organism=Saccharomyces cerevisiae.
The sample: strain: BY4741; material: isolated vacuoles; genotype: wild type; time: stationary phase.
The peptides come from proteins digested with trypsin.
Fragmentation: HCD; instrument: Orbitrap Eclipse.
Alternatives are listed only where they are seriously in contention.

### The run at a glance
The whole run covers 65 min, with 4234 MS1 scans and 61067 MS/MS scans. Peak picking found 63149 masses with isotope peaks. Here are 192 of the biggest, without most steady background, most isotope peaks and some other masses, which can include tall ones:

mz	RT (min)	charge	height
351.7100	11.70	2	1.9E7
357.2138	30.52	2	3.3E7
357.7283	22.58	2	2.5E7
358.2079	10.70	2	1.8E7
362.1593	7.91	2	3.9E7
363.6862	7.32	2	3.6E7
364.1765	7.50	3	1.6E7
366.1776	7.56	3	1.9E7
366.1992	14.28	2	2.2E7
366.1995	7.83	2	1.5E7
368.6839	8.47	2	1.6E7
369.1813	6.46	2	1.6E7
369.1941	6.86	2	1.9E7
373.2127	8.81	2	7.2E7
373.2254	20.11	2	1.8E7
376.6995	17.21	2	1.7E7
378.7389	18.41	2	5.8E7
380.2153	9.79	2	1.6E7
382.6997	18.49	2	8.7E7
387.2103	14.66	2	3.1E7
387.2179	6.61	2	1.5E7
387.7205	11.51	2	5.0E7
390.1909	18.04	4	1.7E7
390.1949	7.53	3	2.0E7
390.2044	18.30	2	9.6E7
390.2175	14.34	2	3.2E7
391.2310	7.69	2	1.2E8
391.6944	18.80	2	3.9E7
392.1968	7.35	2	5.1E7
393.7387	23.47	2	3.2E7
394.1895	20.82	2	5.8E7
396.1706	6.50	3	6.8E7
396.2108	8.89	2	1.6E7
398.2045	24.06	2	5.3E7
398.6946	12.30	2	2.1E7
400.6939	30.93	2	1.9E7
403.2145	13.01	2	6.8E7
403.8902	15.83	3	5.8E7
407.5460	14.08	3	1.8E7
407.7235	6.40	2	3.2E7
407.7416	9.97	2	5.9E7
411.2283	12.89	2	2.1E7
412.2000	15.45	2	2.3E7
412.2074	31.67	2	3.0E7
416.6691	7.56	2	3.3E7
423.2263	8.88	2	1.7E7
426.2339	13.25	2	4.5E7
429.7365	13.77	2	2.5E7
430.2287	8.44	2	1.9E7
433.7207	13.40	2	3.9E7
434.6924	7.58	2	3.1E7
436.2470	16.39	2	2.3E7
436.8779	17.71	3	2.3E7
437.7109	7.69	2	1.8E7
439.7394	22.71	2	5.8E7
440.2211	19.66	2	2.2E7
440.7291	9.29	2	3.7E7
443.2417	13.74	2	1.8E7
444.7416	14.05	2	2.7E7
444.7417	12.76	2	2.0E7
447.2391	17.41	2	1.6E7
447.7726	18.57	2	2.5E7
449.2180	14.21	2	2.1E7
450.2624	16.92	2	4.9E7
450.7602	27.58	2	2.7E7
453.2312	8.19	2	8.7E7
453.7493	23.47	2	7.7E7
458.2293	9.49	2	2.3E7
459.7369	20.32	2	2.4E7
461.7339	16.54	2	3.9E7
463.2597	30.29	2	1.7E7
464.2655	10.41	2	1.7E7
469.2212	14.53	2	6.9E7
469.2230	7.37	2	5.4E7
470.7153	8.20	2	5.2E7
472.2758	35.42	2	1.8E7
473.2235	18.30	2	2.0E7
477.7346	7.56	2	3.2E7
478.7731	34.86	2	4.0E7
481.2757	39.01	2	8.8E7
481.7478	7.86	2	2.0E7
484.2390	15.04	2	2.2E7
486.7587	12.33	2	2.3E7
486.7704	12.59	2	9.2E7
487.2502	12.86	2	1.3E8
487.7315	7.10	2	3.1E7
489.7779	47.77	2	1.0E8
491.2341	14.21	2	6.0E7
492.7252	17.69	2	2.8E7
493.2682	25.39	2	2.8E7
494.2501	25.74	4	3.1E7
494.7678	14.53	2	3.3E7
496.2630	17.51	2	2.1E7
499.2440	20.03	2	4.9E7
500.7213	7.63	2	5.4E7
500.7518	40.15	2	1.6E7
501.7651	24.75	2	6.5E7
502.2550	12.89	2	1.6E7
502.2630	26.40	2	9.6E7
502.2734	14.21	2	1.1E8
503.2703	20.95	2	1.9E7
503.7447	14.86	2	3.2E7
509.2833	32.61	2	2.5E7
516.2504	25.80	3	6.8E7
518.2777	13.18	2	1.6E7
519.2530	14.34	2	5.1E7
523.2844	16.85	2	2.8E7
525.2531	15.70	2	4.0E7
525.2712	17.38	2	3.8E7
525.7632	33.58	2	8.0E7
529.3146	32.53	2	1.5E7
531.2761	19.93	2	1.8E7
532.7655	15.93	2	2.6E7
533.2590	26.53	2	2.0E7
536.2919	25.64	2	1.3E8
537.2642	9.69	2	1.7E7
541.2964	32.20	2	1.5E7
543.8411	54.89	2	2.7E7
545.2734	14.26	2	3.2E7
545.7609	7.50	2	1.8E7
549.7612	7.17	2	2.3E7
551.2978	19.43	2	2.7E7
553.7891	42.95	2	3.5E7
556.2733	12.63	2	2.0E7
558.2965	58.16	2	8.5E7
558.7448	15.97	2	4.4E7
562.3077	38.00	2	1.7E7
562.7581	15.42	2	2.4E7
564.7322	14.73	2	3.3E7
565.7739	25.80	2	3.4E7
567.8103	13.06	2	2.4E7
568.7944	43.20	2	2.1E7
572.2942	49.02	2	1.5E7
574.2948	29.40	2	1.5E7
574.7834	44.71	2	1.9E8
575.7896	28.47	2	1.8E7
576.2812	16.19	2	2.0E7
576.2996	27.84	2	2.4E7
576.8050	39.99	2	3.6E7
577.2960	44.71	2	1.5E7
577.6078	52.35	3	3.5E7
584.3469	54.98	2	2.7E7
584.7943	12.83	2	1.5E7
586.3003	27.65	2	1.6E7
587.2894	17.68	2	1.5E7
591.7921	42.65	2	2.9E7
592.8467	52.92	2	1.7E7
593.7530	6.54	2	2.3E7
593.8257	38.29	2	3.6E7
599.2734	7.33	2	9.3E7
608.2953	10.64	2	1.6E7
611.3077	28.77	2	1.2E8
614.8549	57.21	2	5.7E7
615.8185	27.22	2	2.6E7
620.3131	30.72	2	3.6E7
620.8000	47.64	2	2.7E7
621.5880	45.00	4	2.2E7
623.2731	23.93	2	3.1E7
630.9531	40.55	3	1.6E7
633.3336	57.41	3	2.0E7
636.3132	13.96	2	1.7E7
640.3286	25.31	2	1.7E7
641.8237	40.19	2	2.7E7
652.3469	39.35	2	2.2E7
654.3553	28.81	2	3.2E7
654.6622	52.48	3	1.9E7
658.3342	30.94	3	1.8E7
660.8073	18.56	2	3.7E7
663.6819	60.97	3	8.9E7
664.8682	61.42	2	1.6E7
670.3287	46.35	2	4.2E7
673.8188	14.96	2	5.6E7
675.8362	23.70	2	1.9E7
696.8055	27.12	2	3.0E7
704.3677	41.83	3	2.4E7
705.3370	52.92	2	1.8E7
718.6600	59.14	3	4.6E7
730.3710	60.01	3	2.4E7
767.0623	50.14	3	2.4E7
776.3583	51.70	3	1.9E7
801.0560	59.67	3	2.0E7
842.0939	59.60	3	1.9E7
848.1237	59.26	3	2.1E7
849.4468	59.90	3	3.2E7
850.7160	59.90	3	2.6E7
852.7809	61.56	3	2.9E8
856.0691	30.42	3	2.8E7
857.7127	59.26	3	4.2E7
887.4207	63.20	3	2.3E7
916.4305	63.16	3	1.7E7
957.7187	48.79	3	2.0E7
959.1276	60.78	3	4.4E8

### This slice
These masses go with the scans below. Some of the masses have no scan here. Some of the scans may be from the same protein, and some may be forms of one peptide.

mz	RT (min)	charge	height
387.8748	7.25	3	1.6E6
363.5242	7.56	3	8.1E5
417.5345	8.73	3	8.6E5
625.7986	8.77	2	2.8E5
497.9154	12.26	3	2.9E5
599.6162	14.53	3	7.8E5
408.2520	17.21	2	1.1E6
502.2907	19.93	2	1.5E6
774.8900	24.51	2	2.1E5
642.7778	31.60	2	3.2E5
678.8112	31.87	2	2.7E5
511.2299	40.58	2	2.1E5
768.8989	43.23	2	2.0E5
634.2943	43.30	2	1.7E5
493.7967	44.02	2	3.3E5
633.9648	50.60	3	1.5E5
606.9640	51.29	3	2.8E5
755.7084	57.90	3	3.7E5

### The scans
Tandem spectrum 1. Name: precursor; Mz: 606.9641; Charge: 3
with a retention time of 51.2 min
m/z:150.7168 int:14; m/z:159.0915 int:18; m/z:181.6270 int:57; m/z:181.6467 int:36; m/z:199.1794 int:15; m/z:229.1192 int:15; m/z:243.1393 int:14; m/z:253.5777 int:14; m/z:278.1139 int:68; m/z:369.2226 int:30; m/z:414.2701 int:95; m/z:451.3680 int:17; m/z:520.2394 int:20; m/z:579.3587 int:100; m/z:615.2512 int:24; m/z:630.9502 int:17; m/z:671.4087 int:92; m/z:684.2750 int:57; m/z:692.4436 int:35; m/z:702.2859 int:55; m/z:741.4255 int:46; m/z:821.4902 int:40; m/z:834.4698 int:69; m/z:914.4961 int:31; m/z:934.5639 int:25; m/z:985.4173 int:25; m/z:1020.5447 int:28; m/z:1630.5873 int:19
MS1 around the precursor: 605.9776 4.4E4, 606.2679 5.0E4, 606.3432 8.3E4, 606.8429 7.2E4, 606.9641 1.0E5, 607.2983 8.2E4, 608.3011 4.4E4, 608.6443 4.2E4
What each peak is: {"imm. W": 159.0915, "y4": 414.2701, "b5": 615.2512, "y7": 671.4087, "b6-18": 684.2750, "b6": 702.2859, "y8": 834.4698, "b8": 985.4173, "y9": 1020.5447}
Top hit: HSQDFSPWYGSIPGLK (prob. 90%)
From: Pyruvate dehydrogenase E1 component subunit beta, mitochondrial (PDB1, P32473)

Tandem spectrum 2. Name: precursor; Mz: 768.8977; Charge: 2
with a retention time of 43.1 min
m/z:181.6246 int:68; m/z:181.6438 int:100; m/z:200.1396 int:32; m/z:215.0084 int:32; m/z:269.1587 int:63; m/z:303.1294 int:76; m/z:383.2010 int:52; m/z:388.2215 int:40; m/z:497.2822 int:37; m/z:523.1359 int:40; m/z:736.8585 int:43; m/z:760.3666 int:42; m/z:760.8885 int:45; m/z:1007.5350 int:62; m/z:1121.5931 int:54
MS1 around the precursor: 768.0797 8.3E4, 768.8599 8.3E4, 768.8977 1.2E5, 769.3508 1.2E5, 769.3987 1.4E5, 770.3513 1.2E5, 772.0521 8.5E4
What each peak is: {"y2": 269.1587, "b3": 303.1294, "y3": 383.2010, "y8": 1007.5350}
Top hit: TSNLNFNHIINHL (prob. 90%)
From: ER-derived vesicles protein ERV46 (ERV46, P39727)

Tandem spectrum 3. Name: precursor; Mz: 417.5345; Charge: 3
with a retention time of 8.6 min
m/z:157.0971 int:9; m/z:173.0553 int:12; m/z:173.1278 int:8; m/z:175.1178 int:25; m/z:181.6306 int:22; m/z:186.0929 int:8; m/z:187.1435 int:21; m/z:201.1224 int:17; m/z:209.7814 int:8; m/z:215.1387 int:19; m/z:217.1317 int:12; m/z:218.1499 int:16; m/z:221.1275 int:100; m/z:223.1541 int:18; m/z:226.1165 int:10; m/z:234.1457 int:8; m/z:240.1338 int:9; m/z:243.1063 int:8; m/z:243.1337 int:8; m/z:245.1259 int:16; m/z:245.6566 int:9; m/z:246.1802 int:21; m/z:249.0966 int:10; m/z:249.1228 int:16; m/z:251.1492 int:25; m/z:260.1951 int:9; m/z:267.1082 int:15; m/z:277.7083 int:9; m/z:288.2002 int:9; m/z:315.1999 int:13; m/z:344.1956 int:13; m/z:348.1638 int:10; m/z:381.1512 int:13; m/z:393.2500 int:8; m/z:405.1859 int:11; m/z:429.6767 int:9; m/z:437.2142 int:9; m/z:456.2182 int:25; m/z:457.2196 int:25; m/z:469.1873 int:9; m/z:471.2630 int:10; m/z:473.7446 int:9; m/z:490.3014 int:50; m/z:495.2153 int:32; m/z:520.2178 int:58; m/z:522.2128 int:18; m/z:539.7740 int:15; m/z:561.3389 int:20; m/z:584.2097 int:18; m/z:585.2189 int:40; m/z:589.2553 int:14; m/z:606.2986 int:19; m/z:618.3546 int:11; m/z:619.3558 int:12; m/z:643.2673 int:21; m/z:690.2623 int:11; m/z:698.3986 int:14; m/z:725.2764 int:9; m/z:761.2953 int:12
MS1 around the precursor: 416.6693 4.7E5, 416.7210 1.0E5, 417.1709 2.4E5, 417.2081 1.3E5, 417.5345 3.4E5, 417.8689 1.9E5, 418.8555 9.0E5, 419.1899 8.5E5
What each peak is: {"b2": 173.0553, "y4^2": 245.6566, "y2": 246.1802, "b7^2": 381.1512, "y3": 393.2500, "b8^2": 429.6767, "y8-18^2": 473.7446, "y4": 490.3014, "y9^2": 539.7740, "y5": 561.3389, "b6": 690.2623, "y6": 698.3986, "b7": 761.2953}
Top hit: GDNEHHAPFVK (prob. 99%)
From: Vacuolar amino acid transporter 7 (AVT7, P40501)

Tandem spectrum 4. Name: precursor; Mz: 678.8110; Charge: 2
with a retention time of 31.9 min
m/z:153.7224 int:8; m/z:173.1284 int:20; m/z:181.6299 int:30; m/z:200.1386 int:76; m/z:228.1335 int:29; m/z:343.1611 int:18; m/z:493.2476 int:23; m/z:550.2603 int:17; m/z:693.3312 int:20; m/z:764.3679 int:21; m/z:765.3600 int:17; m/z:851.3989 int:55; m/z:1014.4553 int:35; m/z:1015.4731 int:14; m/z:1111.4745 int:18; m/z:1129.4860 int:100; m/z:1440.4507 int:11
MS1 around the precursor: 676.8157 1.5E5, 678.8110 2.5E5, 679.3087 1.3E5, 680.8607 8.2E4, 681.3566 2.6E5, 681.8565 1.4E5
What each peak is: {"a2": 200.1386, "b2": 228.1335, "b3": 343.1611, "y4": 493.2476, "y6": 693.3312, "y7": 764.3679, "y8": 851.3989, "y9": 1014.4553, "y10-18": 1111.4745, "y10": 1129.4860}
Top hit: NIDYSAAEGFNR (prob. 99%)
From: Vacuolar basic amino acid transporter VSB1 (VSB1, P53273)

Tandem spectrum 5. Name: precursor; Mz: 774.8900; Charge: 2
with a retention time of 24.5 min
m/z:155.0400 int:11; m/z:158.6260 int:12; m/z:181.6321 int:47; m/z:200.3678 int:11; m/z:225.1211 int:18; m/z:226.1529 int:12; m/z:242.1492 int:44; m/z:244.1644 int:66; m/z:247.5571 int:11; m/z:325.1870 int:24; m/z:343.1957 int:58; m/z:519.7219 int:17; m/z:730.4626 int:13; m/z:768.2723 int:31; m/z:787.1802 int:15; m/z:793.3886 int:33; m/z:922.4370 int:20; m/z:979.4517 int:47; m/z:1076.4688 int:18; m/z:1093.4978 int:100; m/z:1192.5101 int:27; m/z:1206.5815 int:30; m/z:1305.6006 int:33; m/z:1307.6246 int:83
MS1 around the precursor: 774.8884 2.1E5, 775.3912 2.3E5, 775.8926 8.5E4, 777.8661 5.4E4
What each peak is: {"b2-17": 225.1211, "b2": 242.1492, "b3-18": 325.1870, "b3": 343.1957, "y7": 793.3886, "y8": 922.4370, "y9": 979.4517, "y10-17": 1076.4688, "y10": 1093.4978, "y11": 1206.5815, "y12": 1307.6246}
Top hit: LQTINGEYNGNVAR (prob. 90%)
From: Vacuolar basic amino acid transporter VSB1 (VSB1, P53273)

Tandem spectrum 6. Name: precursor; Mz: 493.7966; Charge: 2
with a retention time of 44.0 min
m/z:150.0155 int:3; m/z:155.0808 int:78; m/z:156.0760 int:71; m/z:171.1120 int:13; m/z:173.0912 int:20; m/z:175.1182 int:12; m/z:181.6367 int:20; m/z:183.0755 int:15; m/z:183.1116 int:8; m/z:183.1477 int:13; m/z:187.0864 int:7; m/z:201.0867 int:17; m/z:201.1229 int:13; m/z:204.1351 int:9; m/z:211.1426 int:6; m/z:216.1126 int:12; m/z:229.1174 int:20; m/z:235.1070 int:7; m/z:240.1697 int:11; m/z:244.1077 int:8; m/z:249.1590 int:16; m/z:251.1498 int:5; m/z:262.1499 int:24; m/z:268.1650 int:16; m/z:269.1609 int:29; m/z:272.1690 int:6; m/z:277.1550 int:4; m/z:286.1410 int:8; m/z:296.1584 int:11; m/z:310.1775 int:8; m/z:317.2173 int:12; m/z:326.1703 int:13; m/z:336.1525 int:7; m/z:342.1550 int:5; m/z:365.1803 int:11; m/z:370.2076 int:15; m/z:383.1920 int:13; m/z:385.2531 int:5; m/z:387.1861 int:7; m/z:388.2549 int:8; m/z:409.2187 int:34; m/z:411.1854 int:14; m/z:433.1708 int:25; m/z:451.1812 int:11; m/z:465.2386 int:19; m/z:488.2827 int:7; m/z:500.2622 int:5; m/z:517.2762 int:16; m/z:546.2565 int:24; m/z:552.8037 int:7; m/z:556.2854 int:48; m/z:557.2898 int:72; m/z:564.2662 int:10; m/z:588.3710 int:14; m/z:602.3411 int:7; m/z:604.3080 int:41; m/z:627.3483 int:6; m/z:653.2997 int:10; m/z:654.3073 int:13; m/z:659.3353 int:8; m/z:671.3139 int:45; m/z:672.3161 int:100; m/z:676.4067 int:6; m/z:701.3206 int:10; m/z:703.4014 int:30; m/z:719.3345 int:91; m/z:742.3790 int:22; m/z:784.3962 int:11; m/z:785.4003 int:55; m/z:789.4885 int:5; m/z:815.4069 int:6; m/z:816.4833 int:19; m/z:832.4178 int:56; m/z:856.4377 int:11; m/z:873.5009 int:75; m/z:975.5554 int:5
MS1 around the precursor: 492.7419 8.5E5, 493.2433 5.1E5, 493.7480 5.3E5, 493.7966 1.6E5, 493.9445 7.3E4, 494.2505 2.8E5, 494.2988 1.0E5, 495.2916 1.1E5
What each peak is: {"b2": 171.1120, "y2": 204.1351, "y3": 317.2173, "y4": 388.2549, "y6": 588.3710, "y7": 703.4014, "y8": 816.4833, "y9": 873.5009}
Top hit: IGLDSLAIGK (prob. 90%)
From: Vacuolar amino acid transporter 7 (AVT7, P40501)

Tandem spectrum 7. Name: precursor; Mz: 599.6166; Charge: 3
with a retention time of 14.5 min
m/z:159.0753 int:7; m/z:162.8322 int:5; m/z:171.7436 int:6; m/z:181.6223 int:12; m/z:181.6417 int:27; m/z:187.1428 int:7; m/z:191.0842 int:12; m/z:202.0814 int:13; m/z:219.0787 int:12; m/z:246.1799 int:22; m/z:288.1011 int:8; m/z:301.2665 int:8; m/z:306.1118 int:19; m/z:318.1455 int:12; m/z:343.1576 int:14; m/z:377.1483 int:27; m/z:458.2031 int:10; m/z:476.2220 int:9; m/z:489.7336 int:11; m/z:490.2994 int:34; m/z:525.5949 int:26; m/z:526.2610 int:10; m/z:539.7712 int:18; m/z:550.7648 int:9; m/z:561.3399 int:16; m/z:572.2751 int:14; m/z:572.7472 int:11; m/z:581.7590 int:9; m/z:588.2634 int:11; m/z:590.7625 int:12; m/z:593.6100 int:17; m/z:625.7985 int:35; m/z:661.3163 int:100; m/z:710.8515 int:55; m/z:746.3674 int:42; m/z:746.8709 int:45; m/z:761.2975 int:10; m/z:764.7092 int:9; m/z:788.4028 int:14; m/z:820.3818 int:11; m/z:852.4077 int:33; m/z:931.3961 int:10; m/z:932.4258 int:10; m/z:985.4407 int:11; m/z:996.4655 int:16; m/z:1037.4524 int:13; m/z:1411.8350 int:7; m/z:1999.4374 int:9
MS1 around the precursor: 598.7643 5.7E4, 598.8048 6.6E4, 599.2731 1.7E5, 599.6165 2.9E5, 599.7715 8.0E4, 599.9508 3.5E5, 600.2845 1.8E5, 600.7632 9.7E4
Compared with scan 3, this peptide measures about 546.25 Da heavier. Recurring here: scan 3's y2, y4, y5 and y9^2.
What each peak is: {"b2": 159.0753, "int M[+15.9949]A-28": 191.0842, "int M[+15.9949]A": 219.0787, "y2": 246.1799, "b3-18": 288.1011, "b3": 306.1118, "int M[+15.9949]AV": 318.1455, "int VAGD": 343.1576, "b4": 377.1483, "b5-18": 458.2031, "b5": 476.2220, "y4": 490.2994, "y9^2": 539.7712, "y5": 561.3399, "precursor-18^3": 593.6100, "y11^2": 625.7985, "y12^2": 661.3163, "y13^2": 710.8515, "y14^2": 746.3674, "y14^2 13C": 746.8709}
Top hit: GTM[+15.9949]AVAGDNEHHAPFVK (prob. 99%)
From: Vacuolar amino acid transporter 7 (AVT7, P40501)

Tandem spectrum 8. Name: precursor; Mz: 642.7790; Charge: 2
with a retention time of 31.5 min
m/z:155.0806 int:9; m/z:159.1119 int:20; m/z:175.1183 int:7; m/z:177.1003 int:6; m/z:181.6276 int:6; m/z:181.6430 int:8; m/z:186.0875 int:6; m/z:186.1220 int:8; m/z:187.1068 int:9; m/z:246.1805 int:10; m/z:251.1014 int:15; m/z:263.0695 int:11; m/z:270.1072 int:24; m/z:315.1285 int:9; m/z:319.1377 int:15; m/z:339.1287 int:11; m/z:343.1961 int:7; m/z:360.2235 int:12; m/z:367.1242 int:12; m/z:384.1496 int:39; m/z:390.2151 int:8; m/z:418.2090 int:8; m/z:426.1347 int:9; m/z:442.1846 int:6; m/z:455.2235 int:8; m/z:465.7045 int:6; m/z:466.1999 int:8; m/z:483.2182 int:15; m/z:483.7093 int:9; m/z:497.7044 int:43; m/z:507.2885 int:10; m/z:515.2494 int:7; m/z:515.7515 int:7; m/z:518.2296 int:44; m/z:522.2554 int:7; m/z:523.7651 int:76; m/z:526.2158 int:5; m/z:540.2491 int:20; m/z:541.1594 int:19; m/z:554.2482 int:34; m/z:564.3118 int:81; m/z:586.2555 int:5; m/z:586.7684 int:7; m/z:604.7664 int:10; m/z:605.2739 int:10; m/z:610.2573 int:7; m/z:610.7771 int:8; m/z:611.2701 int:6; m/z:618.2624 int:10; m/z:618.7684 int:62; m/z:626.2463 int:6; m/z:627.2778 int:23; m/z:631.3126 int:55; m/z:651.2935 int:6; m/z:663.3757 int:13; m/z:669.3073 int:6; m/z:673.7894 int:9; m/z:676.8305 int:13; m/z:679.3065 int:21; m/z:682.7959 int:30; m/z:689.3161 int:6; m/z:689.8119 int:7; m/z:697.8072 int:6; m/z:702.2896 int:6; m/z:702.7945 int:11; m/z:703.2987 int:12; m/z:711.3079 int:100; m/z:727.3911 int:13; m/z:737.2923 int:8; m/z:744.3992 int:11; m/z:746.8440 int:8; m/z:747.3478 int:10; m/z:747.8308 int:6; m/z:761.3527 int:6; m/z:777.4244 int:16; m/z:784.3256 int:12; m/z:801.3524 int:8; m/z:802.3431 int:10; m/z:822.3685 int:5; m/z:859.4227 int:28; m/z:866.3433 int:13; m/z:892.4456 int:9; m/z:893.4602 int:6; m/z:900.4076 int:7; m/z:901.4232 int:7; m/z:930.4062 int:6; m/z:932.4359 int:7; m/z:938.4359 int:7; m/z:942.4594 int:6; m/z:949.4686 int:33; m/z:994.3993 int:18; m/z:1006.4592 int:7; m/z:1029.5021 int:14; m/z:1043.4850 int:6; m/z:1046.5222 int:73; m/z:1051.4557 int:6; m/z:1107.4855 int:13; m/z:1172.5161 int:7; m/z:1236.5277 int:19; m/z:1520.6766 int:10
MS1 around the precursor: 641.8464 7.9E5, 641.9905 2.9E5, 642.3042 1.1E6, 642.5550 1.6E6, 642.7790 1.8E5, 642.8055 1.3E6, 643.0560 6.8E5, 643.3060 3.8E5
What each peak is: {"y1": 175.1183, "a2": 251.1014, "b3": 426.1347, "y5": 518.2296, "b4": 541.1594, "precursor-64^2": 610.7771, "y6": 631.3126, "y7": 744.3992, "y8": 859.4227, "y9-64": 942.4594, "y9": 1006.4592}
Top hit: DYM[+15.9949]DIIGNGDR (prob. 90%)
From: Vacuolar basic amino acid transporter VSB1 (VSB1, P53273)

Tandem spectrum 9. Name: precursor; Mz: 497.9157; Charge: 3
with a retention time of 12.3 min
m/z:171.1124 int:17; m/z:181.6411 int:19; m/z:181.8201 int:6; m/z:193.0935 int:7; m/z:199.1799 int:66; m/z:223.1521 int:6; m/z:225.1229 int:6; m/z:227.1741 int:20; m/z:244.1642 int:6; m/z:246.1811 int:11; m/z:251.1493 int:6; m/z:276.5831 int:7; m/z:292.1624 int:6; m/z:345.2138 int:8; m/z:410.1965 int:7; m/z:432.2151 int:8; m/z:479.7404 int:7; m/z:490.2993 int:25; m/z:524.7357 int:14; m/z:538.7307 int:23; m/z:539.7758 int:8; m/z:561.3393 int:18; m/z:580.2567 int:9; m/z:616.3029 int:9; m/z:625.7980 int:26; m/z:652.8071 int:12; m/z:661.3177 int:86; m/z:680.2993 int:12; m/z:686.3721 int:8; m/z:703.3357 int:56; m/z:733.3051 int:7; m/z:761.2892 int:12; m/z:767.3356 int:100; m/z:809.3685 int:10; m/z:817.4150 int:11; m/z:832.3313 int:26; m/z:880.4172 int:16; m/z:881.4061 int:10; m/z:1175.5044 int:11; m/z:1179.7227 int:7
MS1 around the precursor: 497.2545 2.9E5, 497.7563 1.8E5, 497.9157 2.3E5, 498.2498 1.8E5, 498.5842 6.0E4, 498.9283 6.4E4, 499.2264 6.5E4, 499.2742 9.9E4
Compared with scan 3, this peptide measures about 241.14 Da heavier. Recurring here: that scan's y2, y4, y5 and y9^2.
What each peak is: {"b2": 171.1124, "y2": 246.1811, "y4": 490.2993, "y9^2": 539.7758, "y5": 561.3393, "y11^2": 625.7980, "y12-17^2": 652.8071, "y12^2": 661.3177}
Top hit: AVAGDNEHHAPFVK (prob. 90%)
From: Vacuolar amino acid transporter 7 (AVT7, P40501)

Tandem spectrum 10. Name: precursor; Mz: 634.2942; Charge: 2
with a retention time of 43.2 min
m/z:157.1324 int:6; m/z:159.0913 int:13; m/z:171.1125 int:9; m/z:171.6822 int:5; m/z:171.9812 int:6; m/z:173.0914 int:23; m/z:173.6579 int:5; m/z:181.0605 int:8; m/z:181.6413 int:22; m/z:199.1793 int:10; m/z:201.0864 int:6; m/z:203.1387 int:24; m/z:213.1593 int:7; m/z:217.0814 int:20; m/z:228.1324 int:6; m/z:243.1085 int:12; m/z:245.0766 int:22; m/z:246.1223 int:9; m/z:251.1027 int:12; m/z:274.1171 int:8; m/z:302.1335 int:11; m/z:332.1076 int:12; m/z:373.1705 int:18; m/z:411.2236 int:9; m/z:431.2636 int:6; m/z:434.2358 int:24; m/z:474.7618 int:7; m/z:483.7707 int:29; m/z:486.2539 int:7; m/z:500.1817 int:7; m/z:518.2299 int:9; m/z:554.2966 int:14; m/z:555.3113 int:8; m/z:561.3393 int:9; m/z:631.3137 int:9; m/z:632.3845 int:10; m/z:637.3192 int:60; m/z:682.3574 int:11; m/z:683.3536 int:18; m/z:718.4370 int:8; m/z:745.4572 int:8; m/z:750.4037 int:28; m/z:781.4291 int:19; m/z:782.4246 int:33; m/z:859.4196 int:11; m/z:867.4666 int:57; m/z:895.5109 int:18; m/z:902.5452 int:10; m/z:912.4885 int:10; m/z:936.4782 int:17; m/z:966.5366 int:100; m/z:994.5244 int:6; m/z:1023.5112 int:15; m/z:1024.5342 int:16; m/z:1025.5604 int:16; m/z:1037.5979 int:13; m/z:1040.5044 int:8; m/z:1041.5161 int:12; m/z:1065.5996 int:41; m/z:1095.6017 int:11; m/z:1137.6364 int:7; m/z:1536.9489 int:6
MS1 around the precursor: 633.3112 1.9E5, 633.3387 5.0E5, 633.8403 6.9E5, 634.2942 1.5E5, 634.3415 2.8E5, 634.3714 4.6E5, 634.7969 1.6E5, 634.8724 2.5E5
What each peak is: {"imm. W": 159.0913, "a2": 217.0814, "b2": 245.0766, "b3": 332.1076, "y3": 411.2236, "b4-18": 500.1817, "y5": 637.3192, "y6": 750.4037, "y7": 936.4782, "y8": 1023.5112}
Top hit: DESWLPETYK (prob. 99%)
From: Increased recombination centers protein 22 (IRC22, P40006)

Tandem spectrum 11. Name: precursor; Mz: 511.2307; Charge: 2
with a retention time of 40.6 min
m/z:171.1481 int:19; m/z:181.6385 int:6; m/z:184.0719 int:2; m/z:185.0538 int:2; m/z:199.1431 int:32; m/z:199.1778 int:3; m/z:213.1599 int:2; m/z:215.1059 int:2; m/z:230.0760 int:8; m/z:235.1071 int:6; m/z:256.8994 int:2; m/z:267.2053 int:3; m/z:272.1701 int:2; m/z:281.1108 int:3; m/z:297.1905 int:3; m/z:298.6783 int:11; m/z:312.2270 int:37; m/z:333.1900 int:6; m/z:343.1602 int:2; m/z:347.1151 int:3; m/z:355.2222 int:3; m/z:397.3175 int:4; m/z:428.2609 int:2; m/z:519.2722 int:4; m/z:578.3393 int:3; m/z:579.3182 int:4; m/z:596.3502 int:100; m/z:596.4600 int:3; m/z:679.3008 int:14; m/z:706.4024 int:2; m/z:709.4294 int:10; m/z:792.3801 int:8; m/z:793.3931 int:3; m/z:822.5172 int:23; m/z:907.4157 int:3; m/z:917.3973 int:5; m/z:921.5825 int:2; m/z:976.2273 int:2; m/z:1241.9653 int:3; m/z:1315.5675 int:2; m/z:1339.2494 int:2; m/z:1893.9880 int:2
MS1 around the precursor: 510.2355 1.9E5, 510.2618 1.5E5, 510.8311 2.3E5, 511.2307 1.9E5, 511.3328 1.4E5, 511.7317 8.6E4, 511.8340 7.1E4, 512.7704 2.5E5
What each peak is: {"b2": 230.0760, "y2": 333.1900, "b3": 343.1602, "y3": 519.2722, "y4": 679.3008, "y5": 792.3801, "y6": 907.4157}
Top hit: NDIC[+57.0215]WWK (prob. 90%)
From: Vacuolar amino acid transporter 7 (AVT7, P40501)

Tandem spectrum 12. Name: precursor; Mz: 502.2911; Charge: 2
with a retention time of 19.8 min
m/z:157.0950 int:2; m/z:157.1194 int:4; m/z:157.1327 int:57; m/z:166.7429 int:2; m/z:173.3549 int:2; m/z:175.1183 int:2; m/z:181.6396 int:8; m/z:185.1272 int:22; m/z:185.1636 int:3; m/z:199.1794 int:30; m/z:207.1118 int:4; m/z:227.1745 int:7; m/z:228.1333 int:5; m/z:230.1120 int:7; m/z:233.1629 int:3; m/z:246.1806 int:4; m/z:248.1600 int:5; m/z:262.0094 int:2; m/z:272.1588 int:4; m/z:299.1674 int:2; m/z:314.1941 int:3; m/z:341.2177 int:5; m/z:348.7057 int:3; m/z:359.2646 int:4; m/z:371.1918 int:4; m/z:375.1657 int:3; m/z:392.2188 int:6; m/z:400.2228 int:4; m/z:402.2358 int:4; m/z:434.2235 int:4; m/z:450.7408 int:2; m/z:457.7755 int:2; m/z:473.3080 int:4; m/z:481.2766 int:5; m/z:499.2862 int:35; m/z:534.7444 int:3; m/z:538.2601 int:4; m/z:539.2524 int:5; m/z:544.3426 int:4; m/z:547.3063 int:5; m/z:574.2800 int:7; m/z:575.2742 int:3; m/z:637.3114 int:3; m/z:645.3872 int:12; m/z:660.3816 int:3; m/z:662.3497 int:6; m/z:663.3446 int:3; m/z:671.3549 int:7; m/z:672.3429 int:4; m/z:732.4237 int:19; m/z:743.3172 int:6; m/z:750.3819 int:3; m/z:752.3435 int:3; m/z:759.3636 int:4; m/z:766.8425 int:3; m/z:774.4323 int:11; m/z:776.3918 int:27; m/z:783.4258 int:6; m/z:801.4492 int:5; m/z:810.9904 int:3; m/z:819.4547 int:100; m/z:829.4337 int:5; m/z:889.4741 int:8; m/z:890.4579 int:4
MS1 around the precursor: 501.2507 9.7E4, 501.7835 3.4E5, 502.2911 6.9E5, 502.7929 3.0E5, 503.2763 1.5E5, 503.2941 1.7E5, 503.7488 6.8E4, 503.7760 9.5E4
What each peak is: {"a2": 157.1327, "b2": 185.1272, "int NL": 228.1333, "y2": 246.1806, "b3": 272.1588, "y6-18^2": 314.1941, "y3": 359.2646, "y4": 473.3080, "y5": 544.3426, "y6": 645.3872, "y7": 732.4237, "y8-18": 801.4492, "y8": 819.4547}
Top hit: ALSSTANLVK (prob. 99%)
From: Vacuolar amino acid transporter 7 (AVT7, P40501)

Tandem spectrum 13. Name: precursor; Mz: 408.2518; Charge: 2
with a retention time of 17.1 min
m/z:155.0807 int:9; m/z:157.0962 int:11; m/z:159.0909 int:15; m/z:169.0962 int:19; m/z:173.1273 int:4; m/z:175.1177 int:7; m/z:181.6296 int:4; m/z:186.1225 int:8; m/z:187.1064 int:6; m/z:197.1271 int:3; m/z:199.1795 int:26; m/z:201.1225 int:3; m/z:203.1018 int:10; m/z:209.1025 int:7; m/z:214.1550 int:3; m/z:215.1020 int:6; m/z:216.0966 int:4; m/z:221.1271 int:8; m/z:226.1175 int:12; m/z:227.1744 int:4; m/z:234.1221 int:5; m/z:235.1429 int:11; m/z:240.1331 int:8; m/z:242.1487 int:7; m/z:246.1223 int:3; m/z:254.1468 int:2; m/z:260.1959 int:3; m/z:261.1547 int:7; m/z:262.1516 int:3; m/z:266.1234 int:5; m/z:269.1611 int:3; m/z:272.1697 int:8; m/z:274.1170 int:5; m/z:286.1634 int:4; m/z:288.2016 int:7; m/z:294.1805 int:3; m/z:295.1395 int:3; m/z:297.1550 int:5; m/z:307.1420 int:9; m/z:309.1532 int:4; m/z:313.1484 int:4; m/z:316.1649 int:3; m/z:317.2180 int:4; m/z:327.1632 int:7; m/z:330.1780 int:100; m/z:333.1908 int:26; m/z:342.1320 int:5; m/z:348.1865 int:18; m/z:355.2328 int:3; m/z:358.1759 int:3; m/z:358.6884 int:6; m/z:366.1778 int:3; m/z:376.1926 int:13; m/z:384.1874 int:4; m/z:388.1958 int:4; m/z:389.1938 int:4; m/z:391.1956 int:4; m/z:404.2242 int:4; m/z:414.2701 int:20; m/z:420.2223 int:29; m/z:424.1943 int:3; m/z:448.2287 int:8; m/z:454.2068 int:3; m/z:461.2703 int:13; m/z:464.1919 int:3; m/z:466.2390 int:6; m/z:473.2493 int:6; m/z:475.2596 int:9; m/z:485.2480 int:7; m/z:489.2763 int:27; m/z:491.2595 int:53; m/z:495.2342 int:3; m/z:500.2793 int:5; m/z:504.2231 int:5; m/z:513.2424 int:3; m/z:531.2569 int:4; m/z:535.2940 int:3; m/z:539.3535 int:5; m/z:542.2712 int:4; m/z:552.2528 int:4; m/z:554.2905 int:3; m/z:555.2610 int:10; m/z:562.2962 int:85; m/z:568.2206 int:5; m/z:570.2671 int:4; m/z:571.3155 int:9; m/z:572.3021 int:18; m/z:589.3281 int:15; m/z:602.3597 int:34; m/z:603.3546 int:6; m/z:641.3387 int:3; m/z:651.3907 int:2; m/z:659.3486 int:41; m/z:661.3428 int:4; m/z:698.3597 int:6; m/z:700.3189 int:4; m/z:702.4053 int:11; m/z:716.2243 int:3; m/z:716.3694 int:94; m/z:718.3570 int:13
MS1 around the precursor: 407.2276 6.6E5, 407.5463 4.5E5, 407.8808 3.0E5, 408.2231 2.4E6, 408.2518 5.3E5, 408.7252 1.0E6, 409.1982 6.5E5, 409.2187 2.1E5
What each peak is: {"a2": 199.1795, "b2": 227.1744, "y2": 261.1547, "y5-18^2": 286.1634, "y3-18": 330.1780, "y3": 348.1865, "b3": 355.2328, "y4": 461.2703, "y5-18": 571.3155, "y5-17": 572.3021, "y5": 589.3281, "y6": 702.4053}
Top hit: LLQISNK (prob. 70%) / something unlisted (prob. 30%)
From: Vacuolar basic amino acid transporter VSB1 (VSB1, P53273), if the peptide is right
Likely co-fragmented peptide: AHGLSPEDPGLK, charge 3, m/z 407.55; its peaks: b2 209.1025, y2 260.1959, b3 266.1234, y3 317.2180, y4 414.2701, b5 466.2390

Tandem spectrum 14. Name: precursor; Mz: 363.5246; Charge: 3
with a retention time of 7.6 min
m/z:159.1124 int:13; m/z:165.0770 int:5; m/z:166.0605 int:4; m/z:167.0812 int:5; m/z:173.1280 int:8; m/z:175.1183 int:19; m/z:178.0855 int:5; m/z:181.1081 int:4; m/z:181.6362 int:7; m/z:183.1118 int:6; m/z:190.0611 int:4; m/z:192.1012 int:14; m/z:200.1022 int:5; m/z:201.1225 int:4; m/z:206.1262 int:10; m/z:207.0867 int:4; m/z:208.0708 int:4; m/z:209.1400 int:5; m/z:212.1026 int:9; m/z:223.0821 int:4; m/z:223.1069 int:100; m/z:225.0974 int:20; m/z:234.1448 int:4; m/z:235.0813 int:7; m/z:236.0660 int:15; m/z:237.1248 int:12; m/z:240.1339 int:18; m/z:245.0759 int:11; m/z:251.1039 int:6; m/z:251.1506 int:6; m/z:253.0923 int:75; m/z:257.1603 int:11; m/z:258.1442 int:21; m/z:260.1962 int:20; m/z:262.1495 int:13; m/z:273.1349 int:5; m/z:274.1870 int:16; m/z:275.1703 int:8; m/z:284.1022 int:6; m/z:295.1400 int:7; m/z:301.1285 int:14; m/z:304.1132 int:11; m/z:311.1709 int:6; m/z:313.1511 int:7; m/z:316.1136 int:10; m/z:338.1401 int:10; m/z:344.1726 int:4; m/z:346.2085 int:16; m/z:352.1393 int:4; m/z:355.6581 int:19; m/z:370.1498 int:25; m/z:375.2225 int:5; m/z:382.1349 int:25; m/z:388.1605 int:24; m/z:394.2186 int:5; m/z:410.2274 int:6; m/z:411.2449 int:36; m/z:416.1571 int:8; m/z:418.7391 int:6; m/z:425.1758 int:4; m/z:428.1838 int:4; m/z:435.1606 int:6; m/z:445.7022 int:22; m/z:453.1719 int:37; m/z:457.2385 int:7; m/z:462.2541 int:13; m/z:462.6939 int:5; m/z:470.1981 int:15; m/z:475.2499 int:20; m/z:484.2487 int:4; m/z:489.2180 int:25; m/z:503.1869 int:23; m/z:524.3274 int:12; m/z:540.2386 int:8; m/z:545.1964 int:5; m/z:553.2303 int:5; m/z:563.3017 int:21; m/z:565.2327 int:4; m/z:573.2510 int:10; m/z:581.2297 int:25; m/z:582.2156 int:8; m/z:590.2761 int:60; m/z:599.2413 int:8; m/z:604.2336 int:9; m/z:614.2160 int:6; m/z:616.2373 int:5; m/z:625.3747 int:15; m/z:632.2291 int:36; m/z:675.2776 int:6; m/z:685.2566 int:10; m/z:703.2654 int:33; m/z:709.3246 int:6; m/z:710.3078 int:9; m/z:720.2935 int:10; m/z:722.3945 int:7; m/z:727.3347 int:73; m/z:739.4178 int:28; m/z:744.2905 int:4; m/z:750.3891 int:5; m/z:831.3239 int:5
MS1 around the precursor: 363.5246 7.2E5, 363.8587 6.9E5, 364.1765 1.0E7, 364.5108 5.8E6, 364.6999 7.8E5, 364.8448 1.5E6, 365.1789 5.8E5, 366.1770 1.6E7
What each peak is: {"y1": 175.1183, "y3^2": 206.1262, "a2": 225.0974, "b2-18": 235.0813, "b2": 253.0923, "y2-17": 257.1603, "y2": 274.1870, "int PNT-18": 295.1400, "int PNT": 313.1511, "y3-17": 394.2186, "y7-17^2": 410.2274, "y3": 411.2449, "y7^2": 418.7391, "y4": 524.3274, "b5": 565.2327, "y5": 625.3747, "y6-17": 722.3945, "y6": 739.4178}
Top hit: DHPNTLHVR (prob. 99%)
From: ER-derived vesicles protein ERV46 (ERV46, P39727)

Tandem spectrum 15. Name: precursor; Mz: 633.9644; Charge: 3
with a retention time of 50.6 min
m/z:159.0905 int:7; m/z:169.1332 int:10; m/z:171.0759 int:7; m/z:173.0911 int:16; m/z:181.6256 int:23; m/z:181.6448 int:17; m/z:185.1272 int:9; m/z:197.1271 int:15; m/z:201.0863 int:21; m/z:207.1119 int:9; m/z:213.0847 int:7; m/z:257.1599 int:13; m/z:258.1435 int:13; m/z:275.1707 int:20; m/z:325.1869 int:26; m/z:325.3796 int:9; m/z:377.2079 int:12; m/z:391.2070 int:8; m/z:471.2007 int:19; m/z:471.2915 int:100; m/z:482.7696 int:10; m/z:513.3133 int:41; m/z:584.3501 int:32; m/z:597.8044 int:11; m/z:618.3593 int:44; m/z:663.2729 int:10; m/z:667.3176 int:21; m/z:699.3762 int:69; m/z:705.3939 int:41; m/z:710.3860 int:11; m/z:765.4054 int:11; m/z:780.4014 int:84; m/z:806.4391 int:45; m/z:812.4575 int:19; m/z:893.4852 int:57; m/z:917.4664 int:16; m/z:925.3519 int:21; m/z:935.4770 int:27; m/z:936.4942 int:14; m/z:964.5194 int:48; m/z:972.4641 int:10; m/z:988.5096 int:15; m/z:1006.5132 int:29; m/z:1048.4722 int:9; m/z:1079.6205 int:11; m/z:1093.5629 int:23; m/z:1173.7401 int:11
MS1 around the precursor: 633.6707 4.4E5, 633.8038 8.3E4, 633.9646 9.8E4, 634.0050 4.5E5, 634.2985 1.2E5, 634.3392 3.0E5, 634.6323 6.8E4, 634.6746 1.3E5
What each peak is: {"y4^2": 257.1599, "y4": 513.3133, "y5": 584.3501, "y6": 699.3762, "y7": 812.4575, "b8": 925.3519}
Top hit: VM[+15.9949]ESEAFDYLDAPIQR (prob. 90%)
From: Pyruvate dehydrogenase E1 component subunit beta, mitochondrial (PDB1, P32473)

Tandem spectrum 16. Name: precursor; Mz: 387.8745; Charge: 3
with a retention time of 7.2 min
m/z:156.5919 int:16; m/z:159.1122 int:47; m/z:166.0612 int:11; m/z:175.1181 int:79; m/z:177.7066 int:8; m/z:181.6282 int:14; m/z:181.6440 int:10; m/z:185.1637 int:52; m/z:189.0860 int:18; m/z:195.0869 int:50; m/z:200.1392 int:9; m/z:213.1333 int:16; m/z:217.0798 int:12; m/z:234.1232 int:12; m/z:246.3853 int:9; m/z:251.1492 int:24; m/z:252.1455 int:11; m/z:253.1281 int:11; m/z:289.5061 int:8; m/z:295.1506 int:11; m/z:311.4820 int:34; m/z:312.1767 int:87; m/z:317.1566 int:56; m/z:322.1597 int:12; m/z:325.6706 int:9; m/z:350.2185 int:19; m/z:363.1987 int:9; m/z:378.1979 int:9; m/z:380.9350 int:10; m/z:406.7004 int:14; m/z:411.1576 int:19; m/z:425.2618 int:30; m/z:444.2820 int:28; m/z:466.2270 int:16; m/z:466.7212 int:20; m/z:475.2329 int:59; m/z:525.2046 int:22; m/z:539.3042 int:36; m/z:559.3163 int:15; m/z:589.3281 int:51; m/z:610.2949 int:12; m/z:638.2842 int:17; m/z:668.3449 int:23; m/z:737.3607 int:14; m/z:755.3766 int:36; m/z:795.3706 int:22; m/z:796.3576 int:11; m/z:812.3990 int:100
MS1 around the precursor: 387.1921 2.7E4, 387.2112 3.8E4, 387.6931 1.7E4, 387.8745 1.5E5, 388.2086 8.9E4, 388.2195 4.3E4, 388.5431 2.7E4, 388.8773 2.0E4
What each peak is: {"y2^2": 156.5919, "y1": 175.1181, "a2": 185.1637, "int SE-28": 189.0860, "int HG": 195.0869, "y3^2": 213.1333, "int SE": 217.0798, "int IH": 251.1492, "y2-17": 295.1506, "y2": 312.1767, "y8^3": 317.1566, "y5-18^2": 325.6706, "b3": 350.2185, "y7^2": 406.7004, "int HGSE": 411.1576, "y3": 425.2618, "y8-18^2": 466.2270, "y8-17^2": 466.7212, "y8^2": 475.2329, "y4": 539.3042, "y5": 668.3449, "b7": 737.3607, "y6": 755.3766, "y7-17": 795.3706, "y7": 812.3990}
Top hit: VIHGSENLHR (prob. 99%)
From: Vacuolar basic amino acid transporter VSB1 (VSB1, P53273)

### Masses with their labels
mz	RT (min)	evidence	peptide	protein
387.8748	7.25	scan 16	VIHGSENLHR	VSB1
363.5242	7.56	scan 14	DHPNTLHVR	ERV46
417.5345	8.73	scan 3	GDNEHHAPFVK	AVT7
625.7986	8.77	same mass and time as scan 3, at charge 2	GDNEHHAPFVK	AVT7
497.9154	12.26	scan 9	AVAGDNEHHAPFVK	AVT7
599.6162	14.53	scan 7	GTM[+15.9949]AVAGDNEHHAPFVK	AVT7
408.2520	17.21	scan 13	LLQISNK (uncertain)	VSB1, if the peptide is right
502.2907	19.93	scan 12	ALSSTANLVK	AVT7
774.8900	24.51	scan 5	LQTINGEYNGNVAR	VSB1
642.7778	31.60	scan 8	DYM[+15.9949]DIIGNGDR	VSB1
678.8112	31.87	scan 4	NIDYSAAEGFNR	VSB1
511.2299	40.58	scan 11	NDIC[+57.0215]WWK	AVT7
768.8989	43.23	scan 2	TSNLNFNHIINHL	ERV46
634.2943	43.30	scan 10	DESWLPETYK	IRC22
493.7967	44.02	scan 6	IGLDSLAIGK	AVT7
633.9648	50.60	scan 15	VM[+15.9949]ESEAFDYLDAPIQR	PDB1
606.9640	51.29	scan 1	HSQDFSPWYGSIPGLK	PDB1
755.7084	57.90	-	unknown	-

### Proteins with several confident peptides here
- Scans 1 and 15: 2 peptides of Pyruvate dehydrogenase E1 component subunit beta, mitochondrial (PDB1, P32473). These scans cover residues 164-179 and 315-330 of its 366 residues.
- Scans 2 and 14: 2 peptides of ER-derived vesicles protein ERV46 (ERV46, P39727). These scans cover residues 245-257 and 342-350 of its 415 residues.
- Scans 3, 6, 7, 9, 11 and 12: 6 peptides of Vacuolar amino acid transporter 7 (AVT7, P40501). These scans cover residues 7-16, 177-183, 374-390 and 442-451 of its 490 residues.
- Scans 4, 5, 8 and 16: 4 peptides of Vacuolar basic amino acid transporter VSB1 (VSB1, P53273). These scans cover residues 80-89, 112-122, 637-650 and 721-732 of its 1036 residues. Scan 13 may belong here too.